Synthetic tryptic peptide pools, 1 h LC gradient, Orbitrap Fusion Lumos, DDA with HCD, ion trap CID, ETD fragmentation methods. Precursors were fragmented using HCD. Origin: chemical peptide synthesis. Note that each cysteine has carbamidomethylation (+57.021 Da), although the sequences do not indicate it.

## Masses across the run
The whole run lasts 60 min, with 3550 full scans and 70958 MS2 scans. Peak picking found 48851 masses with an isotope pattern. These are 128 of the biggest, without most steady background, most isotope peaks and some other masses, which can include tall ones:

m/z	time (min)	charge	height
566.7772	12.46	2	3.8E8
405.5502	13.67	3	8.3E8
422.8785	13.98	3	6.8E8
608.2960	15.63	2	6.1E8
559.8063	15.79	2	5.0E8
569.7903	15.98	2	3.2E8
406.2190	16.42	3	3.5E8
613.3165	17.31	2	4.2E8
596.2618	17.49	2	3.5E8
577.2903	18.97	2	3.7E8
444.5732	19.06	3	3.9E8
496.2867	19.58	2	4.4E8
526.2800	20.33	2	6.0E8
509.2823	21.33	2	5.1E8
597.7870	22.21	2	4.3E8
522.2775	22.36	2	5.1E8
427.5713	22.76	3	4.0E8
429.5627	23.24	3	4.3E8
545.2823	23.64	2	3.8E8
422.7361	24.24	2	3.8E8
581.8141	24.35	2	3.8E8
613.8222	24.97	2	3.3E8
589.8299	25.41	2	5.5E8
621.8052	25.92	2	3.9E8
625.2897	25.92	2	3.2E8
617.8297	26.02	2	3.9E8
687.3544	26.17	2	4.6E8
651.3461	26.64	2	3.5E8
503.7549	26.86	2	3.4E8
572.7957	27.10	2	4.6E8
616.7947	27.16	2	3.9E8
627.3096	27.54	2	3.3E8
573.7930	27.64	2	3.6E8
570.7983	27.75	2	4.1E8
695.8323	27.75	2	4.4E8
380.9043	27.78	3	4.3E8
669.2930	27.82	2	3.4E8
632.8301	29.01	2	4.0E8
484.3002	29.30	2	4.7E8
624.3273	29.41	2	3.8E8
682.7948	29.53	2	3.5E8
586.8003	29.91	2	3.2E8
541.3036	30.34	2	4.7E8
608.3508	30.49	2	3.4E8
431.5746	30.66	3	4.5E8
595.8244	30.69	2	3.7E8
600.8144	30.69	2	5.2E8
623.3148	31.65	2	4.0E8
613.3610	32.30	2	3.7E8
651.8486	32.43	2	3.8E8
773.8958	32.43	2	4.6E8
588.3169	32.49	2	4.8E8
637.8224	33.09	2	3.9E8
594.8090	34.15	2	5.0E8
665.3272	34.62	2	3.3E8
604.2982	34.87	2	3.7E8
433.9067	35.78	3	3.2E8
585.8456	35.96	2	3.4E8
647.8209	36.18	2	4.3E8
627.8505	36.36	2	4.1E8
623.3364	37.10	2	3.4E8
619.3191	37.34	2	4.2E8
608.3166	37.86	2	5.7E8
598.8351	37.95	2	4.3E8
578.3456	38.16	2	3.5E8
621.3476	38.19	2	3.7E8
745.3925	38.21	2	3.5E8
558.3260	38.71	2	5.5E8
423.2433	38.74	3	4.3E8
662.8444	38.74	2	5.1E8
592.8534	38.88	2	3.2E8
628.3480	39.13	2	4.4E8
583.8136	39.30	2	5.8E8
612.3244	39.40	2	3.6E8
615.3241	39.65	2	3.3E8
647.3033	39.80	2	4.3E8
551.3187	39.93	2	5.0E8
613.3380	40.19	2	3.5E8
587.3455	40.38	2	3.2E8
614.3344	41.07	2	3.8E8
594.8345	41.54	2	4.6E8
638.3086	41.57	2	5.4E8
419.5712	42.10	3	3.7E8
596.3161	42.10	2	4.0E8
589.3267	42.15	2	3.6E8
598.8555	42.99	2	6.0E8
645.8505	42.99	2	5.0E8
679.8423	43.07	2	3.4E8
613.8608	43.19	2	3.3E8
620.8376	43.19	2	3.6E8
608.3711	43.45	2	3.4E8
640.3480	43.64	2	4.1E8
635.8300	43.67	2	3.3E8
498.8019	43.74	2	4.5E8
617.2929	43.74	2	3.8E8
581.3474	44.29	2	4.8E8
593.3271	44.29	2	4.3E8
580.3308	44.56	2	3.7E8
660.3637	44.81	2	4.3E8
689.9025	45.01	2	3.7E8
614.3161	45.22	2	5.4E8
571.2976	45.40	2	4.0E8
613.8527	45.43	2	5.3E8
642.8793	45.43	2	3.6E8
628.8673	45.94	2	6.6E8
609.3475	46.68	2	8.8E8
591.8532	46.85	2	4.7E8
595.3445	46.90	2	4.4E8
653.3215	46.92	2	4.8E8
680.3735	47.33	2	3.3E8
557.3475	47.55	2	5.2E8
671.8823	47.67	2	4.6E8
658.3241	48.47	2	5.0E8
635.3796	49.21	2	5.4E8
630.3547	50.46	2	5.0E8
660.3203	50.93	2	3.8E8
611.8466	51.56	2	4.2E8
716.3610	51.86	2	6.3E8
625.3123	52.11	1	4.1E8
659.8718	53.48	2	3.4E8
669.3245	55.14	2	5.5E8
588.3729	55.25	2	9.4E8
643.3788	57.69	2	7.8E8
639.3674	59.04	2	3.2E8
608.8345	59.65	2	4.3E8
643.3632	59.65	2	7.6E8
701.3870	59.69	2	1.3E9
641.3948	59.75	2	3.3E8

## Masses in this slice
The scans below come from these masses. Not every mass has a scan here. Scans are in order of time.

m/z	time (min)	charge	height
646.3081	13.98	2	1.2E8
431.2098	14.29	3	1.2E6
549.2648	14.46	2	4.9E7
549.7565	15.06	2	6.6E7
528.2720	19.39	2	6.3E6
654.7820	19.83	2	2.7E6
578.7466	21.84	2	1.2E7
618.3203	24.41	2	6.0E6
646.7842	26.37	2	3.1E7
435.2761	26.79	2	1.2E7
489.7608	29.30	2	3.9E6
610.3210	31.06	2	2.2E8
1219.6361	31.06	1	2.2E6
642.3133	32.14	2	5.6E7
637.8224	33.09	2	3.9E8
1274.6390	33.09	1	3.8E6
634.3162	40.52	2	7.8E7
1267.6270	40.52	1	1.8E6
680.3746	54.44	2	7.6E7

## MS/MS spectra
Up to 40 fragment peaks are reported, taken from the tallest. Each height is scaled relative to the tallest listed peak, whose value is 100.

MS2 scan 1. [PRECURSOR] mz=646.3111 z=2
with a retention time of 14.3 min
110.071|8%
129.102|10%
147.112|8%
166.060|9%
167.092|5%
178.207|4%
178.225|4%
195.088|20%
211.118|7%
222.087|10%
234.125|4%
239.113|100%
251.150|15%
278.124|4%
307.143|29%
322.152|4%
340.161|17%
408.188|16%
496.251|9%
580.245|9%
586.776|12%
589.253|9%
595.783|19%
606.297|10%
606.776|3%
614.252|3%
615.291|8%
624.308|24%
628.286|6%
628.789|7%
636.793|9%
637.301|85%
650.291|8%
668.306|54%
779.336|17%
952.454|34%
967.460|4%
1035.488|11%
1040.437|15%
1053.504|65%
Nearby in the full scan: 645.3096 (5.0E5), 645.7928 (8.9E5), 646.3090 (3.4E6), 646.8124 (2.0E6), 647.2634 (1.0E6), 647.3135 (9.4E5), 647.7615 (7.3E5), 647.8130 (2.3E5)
Match: THTGVQPYTCK, very high
Ion assignments: 110.071 H immonium, 129.102 y(1)-H2O, 147.112 y(1), 211.118 a(2), 239.113 b(2), 307.143 y(2), 322.152 b(3)-H2O, 340.161 b(3), 408.188 y(3), 496.251 b(5), 586.776 y(10)-H2O^2+, 595.783 y(10)^2+, 606.297 b(6)-H2O, 624.308 b(6), 637.301 precursor-H2O^2+, 650.291 y(5)-H2O, 668.306 y(5), 779.336 y(6)-NH3, 952.454 y(8), 967.460 b(9)-H2O, 1035.488 y(9)-H2O, 1053.504 y(9)

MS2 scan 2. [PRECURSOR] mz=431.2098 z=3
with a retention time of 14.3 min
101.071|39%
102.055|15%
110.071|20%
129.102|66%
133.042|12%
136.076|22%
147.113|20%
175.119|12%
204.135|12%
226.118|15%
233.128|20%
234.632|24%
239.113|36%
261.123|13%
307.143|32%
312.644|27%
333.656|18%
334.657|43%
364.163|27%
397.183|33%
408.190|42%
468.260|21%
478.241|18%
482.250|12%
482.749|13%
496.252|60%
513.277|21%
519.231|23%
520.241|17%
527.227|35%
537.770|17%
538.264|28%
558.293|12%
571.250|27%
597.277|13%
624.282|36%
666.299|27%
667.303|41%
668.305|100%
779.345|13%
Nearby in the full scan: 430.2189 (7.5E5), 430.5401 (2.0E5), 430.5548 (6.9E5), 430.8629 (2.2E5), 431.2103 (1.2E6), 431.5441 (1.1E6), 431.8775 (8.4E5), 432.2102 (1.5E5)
Same neutral mass as scan 1, at another charge and at about the same time. The peaks in common include scan 1's b(2), b(5), y(1), y(2), y(3) and y(5).
Match: THTGVQPYTCK, very high
Ion assignments: 101.071 Q immonium, 110.071 H immonium, 129.102 y(1)-H2O, 133.042 C(cam) immonium, 136.076 Y immonium, 147.113 y(1), 226.118 QP internal, 233.128 PY-CO internal, 239.113 b(2), 261.123 PY internal, 307.143 y(2), 334.657 y(5)^2+, 397.183 b(4), 408.190 y(3), 468.260 a(5), 478.241 b(5)-H2O, 496.252 b(5), 571.250 y(4), 668.305 y(5), 779.345 y(6)-NH3

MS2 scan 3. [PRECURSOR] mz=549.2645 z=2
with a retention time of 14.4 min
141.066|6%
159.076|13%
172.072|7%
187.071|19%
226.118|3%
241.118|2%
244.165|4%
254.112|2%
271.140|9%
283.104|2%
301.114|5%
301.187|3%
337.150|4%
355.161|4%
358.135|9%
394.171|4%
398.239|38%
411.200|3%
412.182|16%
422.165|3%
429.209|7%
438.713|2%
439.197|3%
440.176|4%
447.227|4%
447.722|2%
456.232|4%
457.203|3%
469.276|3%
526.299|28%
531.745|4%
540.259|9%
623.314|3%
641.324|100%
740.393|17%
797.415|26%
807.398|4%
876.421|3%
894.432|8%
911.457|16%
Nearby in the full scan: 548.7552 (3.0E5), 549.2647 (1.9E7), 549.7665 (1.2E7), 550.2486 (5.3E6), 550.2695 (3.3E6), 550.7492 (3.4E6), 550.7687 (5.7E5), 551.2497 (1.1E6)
Match: GENGVDGAPGPK, very high
Ion assignments: 159.076 a(2), 172.072 NG internal, 187.071 b(2), 226.118 GAP internal, 244.165 y(2), 271.140 NGV internal, 283.104 b(3)-H2O, 301.114 b(3), 301.187 y(3), 358.135 b(4), 398.239 y(4), 429.209 a(5), 439.197 b(5)-H2O, 440.176 b(5)-NH3, 447.227 y(10)-H2O^2+, 447.722 y(10)-NH3^2+, 456.232 y(10)^2+, 457.203 b(5), 469.276 y(5), 526.299 y(6), 540.259 precursor-H2O^2+, 623.314 y(7)-H2O, 641.324 y(7), 740.393 y(8), 797.415 y(9), 894.432 y(10)-NH3, 911.457 y(10)

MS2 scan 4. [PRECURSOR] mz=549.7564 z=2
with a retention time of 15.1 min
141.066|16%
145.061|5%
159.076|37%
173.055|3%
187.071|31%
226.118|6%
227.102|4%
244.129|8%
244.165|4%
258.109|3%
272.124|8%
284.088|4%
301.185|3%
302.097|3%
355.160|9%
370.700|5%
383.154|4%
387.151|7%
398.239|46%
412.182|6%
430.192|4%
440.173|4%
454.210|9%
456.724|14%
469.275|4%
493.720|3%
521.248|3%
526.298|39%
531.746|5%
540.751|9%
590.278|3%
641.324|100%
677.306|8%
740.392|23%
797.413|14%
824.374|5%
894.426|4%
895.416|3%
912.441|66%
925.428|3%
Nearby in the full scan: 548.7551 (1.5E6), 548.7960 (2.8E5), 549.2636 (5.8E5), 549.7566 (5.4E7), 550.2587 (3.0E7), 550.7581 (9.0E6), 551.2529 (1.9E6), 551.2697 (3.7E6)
Relative to scan 3, the neutral mass is about 0.98 Da heavier. Shared peaks include that scan's y(2), y(3), y(4), y(5), y(6), y(7), y(8) and y(9). Moved by the same mass, divided by the ion's charge: scan 3's b(3) to 302.097, y(10) to 912.441, y(10)^2+ to 456.724.
Match: GEN(+0.98)GVDGAPGPK, very high
Ion assignments: 145.061 N(+0.98)G-CO internal, 159.076 a(2), 173.055 N(+0.98)G internal, 187.071 b(2), 226.118 GAP internal, 244.165 y(2), 272.124 N(+0.98)GV internal, 284.088 b(3)-H2O, 301.185 y(3), 302.097 b(3), 370.700 y(8)^2+, 387.151 N(+0.98)GVD internal, 398.239 y(4), 440.173 b(5)-H2O, 456.724 y(10)^2+, 469.275 y(5), 521.248 y(11)^2+, 526.298 y(6), 540.751 precursor-H2O^2+, 641.324 y(7), 740.392 y(8), 797.413 y(9), 894.426 y(10)-H2O, 895.416 y(10)-NH3, 912.441 y(10)

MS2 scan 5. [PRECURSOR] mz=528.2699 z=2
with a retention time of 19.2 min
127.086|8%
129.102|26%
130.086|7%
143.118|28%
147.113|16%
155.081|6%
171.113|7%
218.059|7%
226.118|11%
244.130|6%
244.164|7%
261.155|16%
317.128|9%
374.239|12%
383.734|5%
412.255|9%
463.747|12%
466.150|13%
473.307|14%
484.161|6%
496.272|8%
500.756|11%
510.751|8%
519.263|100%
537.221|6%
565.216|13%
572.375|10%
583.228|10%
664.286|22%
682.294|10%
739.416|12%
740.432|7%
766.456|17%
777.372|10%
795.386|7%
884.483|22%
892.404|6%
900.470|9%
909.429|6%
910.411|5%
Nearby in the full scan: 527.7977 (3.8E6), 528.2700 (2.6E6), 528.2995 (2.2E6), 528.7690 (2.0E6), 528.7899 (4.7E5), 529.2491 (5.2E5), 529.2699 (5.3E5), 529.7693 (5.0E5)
Match: ECGHVVLNK, very high
Ion assignments: 129.102 y(1)-H2O, 130.086 y(1)-NH3, 147.113 y(1), 218.059 CG internal, 244.130 y(2)-NH3, 261.155 y(2), 374.239 y(3), 383.734 y(7)^2+, 463.747 y(8)^2+, 466.150 b(4)-H2O, 473.307 y(4), 484.161 b(4), 519.263 precursor-H2O^2+, 565.216 b(5)-H2O, 572.375 y(5), 583.228 b(5), 664.286 b(6)-H2O, 682.294 b(6), 766.456 y(7), 777.372 b(7)-H2O, 795.386 b(7), 892.404 b(8)-NH3, 909.429 b(8)

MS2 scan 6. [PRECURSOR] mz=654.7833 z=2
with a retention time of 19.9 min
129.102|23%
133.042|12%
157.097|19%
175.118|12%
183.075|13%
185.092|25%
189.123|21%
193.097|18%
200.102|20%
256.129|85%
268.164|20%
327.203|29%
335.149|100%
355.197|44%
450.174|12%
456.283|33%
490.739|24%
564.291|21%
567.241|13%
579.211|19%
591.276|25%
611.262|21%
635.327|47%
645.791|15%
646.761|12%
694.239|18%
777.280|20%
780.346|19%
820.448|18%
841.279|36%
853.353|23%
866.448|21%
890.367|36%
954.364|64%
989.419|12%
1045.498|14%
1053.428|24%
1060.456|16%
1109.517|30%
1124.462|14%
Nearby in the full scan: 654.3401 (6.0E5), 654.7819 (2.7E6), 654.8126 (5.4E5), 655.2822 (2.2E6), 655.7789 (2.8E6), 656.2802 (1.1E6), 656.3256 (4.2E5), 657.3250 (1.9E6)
Match: SPAVIM(+15.99)DEDCR, very high
Ion assignments: 133.042 C(cam) immonium, 157.097 a(2), 175.118 y(1), 185.092 b(2), 256.129 b(3), 268.164 PAV internal, 327.203 a(4), 335.149 y(2), 355.197 b(4), 450.174 y(3), 579.211 y(4), 611.262 y(10)^2+, 694.239 y(5), 777.280 y(6)-CH4SO, 841.279 y(6), 890.367 y(7)-CH4SO, 954.364 y(7), 989.419 y(8)-CH4SO, 1053.428 y(8), 1060.456 y(9)-CH4SO, 1124.462 y(9)

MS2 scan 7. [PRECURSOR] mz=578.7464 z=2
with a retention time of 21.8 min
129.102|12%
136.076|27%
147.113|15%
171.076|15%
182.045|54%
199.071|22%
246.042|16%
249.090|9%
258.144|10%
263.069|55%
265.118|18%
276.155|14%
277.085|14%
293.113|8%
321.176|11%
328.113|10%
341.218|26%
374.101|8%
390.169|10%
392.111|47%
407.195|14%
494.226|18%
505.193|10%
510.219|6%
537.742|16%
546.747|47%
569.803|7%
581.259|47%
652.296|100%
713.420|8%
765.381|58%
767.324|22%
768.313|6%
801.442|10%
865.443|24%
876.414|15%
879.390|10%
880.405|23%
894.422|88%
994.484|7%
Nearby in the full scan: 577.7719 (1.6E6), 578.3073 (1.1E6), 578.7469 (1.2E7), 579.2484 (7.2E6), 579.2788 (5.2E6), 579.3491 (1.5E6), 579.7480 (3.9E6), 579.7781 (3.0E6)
Match: M(+15.99)ELDASSMEK, very high
Ion assignments: 129.102 y(1)-H2O, 147.113 y(1), 249.090 a(2), 258.144 y(2)-H2O, 276.155 y(2), 277.085 b(2), 390.169 b(3), 407.195 y(3), 494.226 y(4), 505.193 b(4), 546.747 precursor-CH4SO^2+, 581.259 y(5), 652.296 y(6), 767.324 y(7), 880.405 y(8)

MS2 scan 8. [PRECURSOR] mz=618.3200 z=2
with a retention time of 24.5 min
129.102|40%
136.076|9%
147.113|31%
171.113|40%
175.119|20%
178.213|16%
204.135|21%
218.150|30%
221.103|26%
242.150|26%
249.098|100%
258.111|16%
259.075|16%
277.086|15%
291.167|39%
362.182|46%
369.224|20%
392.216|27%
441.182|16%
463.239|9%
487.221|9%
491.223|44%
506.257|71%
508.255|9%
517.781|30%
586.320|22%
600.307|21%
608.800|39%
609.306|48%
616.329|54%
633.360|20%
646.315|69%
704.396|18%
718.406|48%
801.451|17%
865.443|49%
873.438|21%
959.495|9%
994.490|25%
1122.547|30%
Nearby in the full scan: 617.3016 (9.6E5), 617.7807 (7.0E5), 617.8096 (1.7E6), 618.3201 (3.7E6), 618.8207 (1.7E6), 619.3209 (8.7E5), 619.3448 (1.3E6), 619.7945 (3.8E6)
Match: LGAEM(+15.99)VINTSGK, very high
Ion assignments: 129.102 y(1)-H2O, 147.113 y(1), 171.113 b(2), 204.135 y(2), 242.150 b(3), 258.111 GAE internal, 291.167 y(3), 392.216 y(4), 506.257 y(5), 586.320 precursor-CH4SO^2+, 718.406 y(7), 801.451 y(8)-CH4SO, 865.443 y(8), 994.490 y(9), 1122.547 y(11)

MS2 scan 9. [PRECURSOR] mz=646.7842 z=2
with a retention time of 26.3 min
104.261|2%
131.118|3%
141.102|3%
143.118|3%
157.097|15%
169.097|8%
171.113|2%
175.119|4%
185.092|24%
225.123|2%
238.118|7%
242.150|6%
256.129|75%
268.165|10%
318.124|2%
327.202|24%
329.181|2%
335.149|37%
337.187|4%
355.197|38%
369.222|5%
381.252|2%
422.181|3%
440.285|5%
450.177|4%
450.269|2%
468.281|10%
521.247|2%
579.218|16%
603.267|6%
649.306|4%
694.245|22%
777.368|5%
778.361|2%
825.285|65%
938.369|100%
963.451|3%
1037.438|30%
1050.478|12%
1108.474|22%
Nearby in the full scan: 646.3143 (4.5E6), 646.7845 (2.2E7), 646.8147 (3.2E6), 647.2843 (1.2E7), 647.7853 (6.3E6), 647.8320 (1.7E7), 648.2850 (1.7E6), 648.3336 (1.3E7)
Compared with scan 6, the neutral mass is about 16.00 Da lighter. Recurring here: scan 6's b(2), b(3), b(4), y(1), y(2), y(3), y(4) and y(5). Moved by the same mass, divided by the ion's charge: scan 6's y(6) to 825.285, y(7) to 938.369, y(8) to 1037.438, y(9) to 1108.474, y(10)^2+ to 603.267.
Match: SPAVIMDEDCR, very high
Ion assignments: 141.102 PA-CO internal, 143.118 AV-CO internal, 157.097 a(2), 169.097 PA internal, 171.113 AV internal, 175.119 y(1), 185.092 b(2), 238.118 b(3)-H2O, 256.129 b(3), 268.165 PAV internal, 318.124 y(2)-NH3, 327.202 a(4), 335.149 y(2), 337.187 b(4)-H2O, 355.197 b(4), 381.252 PAVI internal, 440.285 a(5), 450.177 y(3), 450.269 b(5)-H2O, 468.281 b(5), 579.218 y(4), 603.267 y(10)^2+, 694.245 y(5), 825.285 y(6), 938.369 y(7), 1037.438 y(8), 1108.474 y(9)

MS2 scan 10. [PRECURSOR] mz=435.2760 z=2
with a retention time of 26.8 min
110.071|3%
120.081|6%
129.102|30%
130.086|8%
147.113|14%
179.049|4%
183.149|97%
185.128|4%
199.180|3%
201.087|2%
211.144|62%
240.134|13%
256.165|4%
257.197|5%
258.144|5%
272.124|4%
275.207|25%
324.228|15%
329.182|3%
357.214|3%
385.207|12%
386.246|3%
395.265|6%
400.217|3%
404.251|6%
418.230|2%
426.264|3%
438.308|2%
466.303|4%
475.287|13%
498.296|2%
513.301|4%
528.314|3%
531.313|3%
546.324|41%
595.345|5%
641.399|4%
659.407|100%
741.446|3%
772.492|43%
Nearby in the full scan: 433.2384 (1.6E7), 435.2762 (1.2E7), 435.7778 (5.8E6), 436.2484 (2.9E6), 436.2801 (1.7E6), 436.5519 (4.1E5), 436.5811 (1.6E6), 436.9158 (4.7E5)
Match: PLLAAEKK, very high
Ion assignments: 129.102 y(1)-H2O, 130.086 y(1)-NH3, 147.113 y(1), 183.149 a(2), 185.128 LA internal, 201.087 AE internal, 211.144 b(2), 240.134 EK-H2O internal, 256.165 LAA internal, 257.197 y(2)-H2O, 258.144 EK internal, 272.124 AAE internal, 275.207 y(2), 324.228 b(3), 329.182 AEK internal, 385.207 LAAE internal, 386.246 y(3)-H2O, 395.265 b(4), 400.217 AAEK internal, 404.251 y(3), 438.308 a(5), 466.303 b(5), 475.287 y(4), 528.314 y(5)-H2O, 546.324 y(5), 595.345 b(6), 641.399 y(6)-H2O, 659.407 y(6), 772.492 y(7)

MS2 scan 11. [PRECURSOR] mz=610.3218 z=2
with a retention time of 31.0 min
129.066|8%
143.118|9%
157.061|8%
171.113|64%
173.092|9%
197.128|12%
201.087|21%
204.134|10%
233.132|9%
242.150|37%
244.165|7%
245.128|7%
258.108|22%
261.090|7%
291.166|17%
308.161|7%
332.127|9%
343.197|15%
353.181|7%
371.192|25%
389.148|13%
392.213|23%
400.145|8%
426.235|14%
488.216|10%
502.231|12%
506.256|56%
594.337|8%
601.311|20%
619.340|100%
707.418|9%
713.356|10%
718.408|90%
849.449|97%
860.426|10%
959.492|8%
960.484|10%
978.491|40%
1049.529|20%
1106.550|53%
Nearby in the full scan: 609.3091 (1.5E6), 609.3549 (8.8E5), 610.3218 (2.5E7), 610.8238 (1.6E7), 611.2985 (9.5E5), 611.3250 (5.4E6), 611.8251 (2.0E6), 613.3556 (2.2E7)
Relative to scan 8, the neutral mass is about 16.00 Da lighter. Recurring here: scan 8's b(2), b(3), y(2), y(3), y(4), y(5) and y(7). Shifted by that mass: that scan's y(8) to 849.449, y(9) to 978.491, y(11) to 1106.550.
Match: LGAEMVINTSGK, very high
Ion assignments: 129.066 GA internal, 143.118 a(2), 171.113 b(2), 173.092 AE-CO internal, 201.087 AE internal, 204.134 y(2), 242.150 b(3), 258.108 GAE internal, 261.090 EM internal, 291.166 y(3), 332.127 AEM internal, 343.197 a(4), 353.181 b(4)-H2O, 371.192 b(4), 389.148 GAEM internal, 392.213 y(4), 502.231 b(5), 506.256 y(5), 619.340 y(6), 718.408 y(7), 849.449 y(8), 960.484 y(9)-H2O, 978.491 y(9), 1049.529 y(10), 1106.550 y(11)

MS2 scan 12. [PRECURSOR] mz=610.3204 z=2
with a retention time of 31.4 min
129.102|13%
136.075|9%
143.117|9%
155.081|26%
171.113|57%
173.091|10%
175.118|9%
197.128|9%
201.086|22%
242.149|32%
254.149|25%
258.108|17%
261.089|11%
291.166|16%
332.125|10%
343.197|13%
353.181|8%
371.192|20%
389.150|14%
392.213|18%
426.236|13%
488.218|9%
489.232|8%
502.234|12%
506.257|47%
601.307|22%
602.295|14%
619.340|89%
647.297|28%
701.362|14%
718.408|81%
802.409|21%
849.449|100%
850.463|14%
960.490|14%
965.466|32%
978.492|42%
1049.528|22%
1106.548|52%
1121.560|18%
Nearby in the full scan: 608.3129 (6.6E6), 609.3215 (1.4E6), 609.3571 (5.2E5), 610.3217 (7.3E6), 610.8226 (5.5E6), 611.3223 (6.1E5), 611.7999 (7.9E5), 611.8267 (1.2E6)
Same precursor as scan 11 and at about the same time. Recurring here: that scan's y(4), y(5), y(6), y(7), y(8), y(9), y(10) and y(11).
Match: LGAEMVINTSGK, very high
Ion assignments: 129.102 y(1)-H2O, 143.117 a(2), 171.113 b(2), 173.091 AE-CO internal, 201.086 AE internal, 242.149 b(3), 258.108 GAE internal, 261.089 EM internal, 291.166 y(3), 332.125 AEM internal, 343.197 a(4), 353.181 b(4)-H2O, 371.192 b(4), 389.150 GAEM internal, 392.213 y(4), 489.232 y(5)-NH3, 502.234 b(5), 506.257 y(5), 601.307 b(6), 619.340 y(6), 718.408 y(7), 849.449 y(8), 850.463 y(8) M+1, 960.490 y(9)-H2O, 978.492 y(9), 1049.528 y(10), 1106.548 y(11)

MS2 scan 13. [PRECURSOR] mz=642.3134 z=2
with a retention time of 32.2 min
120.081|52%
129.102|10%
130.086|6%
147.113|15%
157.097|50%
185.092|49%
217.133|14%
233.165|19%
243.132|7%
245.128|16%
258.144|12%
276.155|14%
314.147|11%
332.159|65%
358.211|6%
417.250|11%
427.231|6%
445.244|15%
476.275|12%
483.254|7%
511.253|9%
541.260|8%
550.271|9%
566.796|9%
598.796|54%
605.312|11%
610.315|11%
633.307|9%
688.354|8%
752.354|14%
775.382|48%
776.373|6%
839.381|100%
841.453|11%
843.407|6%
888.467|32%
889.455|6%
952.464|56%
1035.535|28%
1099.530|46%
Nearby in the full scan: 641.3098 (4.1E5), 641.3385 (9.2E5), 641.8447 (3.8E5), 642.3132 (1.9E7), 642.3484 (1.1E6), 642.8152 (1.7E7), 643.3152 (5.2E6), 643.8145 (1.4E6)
Match: SPFLSM(+15.99)ESIEK, very high
Ion assignments: 120.081 F immonium, 129.102 y(1)-H2O, 130.086 y(1)-NH3, 147.113 y(1), 157.097 a(2), 185.092 b(2), 217.133 PF-CO internal, 243.132 IE internal, 245.128 PF internal, 258.144 y(2)-H2O, 276.155 y(2), 314.147 b(3)-H2O, 332.159 b(3), 358.211 PFL internal, 417.250 a(4), 427.231 b(4)-H2O, 445.244 b(4), 476.275 y(4), 541.260 y(9)-H2O^2+, 550.271 y(9)^2+, 566.796 y(10)-CH4SO^2+, 598.796 y(10)^2+, 605.312 y(5), 610.315 precursor-CH4SO^2+, 633.307 precursor-H2O^2+, 688.354 y(6)-CH4SO, 752.354 y(6), 775.382 y(7)-CH4SO, 776.373 y(7)-CH4SO M+1, 839.381 y(7), 888.467 y(8)-CH4SO, 889.455 y(8)-CH4SO M+1, 952.464 y(8), 1035.535 y(9)-CH4SO, 1099.530 y(9)

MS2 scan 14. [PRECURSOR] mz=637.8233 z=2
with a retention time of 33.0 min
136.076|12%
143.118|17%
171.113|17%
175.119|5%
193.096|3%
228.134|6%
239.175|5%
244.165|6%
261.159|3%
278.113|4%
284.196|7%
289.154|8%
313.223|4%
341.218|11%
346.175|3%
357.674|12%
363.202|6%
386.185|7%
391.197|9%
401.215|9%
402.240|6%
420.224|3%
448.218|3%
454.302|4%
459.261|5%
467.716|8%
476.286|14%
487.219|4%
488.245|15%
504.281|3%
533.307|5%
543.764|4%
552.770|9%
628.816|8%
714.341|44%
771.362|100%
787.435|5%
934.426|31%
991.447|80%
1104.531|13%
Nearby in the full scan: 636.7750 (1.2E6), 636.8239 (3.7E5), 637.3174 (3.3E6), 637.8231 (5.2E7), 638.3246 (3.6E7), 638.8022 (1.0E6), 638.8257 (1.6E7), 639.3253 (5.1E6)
Match: GLLGYGPESPER, very high
Ion assignments: 136.076 Y immonium, 143.118 a(2), 171.113 b(2), 175.119 y(1), 278.113 GYG internal, 284.196 b(3), 313.223 a(4), 341.218 b(4), 357.674 y(6)^2+, 386.185 y(7)^2+, 391.197 LGYG internal, 401.215 y(3), 467.716 y(8)^2+, 476.286 a(5), 487.219 y(9)-H2O^2+, 488.245 y(4), 504.281 b(5), 543.764 y(10)-H2O^2+, 552.770 y(10)^2+, 628.816 precursor-H2O^2+, 714.341 y(6), 771.362 y(7), 934.426 y(8), 991.447 y(9), 1104.531 y(10)

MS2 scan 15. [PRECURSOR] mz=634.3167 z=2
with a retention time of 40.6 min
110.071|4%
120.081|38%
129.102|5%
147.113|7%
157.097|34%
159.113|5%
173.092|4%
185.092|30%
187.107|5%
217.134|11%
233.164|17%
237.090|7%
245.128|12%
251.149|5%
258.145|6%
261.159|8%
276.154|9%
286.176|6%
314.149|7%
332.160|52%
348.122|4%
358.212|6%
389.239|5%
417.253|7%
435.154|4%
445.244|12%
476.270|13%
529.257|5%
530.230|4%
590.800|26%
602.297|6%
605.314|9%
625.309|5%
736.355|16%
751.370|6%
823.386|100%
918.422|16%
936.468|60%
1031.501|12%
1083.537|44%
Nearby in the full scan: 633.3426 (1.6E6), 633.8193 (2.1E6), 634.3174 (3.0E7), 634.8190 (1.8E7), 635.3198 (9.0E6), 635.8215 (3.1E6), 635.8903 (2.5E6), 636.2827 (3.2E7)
Relative to scan 13, this peptide measures about 15.99 Da lighter. Shared peaks include that scan's b(2), b(3), b(4), y(1), y(2), y(4) and y(5). Moved by the same mass, divided by the ion's charge: scan 13's y(6) to 736.355, y(7) to 823.386, y(8) to 936.468, y(9) to 1083.537, y(10)^2+ to 590.800.
Match: SPFLSMESIEK, very high
Ion assignments: 120.081 F immonium, 129.102 y(1)-H2O, 147.113 y(1), 157.097 a(2), 185.092 b(2), 217.134 PF-CO internal, 233.164 FL-CO internal, 245.128 PF internal, 258.145 y(2)-H2O, 261.159 FL internal, 276.154 y(2), 314.149 b(3)-H2O, 332.160 b(3), 348.122 SME internal, 358.212 PFL internal, 389.239 y(3), 417.253 a(4), 435.154 SMES internal, 445.244 b(4), 476.270 y(4), 590.800 y(10)^2+, 605.314 y(5), 625.309 precursor-H2O^2+, 736.355 y(6), 823.386 y(7), 936.468 y(8), 1083.537 y(9)

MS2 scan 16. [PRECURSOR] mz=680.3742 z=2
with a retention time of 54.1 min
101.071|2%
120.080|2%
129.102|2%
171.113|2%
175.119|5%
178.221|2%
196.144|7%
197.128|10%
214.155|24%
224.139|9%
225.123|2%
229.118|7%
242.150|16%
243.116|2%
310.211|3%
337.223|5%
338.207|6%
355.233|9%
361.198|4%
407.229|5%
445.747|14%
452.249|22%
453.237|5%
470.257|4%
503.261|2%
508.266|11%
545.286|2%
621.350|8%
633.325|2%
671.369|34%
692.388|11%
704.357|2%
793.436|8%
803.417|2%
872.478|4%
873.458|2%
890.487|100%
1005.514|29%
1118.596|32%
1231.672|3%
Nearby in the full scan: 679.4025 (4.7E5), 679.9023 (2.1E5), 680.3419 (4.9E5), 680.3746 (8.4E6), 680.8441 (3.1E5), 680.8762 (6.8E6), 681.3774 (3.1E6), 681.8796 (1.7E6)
Match: QLLDPTAIFWR, very high
Ion assignments: 101.071 a(1), 120.080 F immonium, 175.119 y(1), 214.155 a(2), 224.139 b(2)-H2O, 225.123 b(2)-NH3, 229.118 LD internal, 242.150 b(2), 337.223 b(3)-H2O, 338.207 b(3)-NH3, 355.233 b(3), 361.198 y(2), 445.747 y(7)^2+, 452.249 b(4)-H2O, 453.237 b(4)-NH3, 470.257 b(4), 503.261 y(8)^2+, 508.266 y(3), 621.350 y(4), 671.369 precursor-H2O^2+, 692.388 y(5), 793.436 y(6), 872.478 y(7)-H2O, 873.458 y(7)-NH3, 890.487 y(7), 1005.514 y(8), 1118.596 y(9), 1231.672 y(10)

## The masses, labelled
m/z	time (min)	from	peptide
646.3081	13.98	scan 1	THTGVQPYTCK
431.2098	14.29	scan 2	THTGVQPYTCK
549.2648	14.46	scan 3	GENGVDGAPGPK
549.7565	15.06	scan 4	GEN(+0.98)GVDGAPGPK
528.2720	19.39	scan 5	ECGHVVLNK
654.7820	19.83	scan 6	SPAVIM(+15.99)DEDCR
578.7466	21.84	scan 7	M(+15.99)ELDASSMEK
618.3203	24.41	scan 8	LGAEM(+15.99)VINTSGK
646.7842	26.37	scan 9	SPAVIMDEDCR
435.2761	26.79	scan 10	PLLAAEKK
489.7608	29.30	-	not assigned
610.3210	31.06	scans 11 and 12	LGAEMVINTSGK
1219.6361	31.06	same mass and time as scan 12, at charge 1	LGAEMVINTSGK
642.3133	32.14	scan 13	SPFLSM(+15.99)ESIEK
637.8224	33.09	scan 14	GLLGYGPESPER
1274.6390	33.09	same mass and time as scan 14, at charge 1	GLLGYGPESPER
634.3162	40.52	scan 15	SPFLSMESIEK
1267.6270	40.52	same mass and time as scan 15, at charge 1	SPFLSMESIEK
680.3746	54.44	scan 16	QLLDPTAIFWR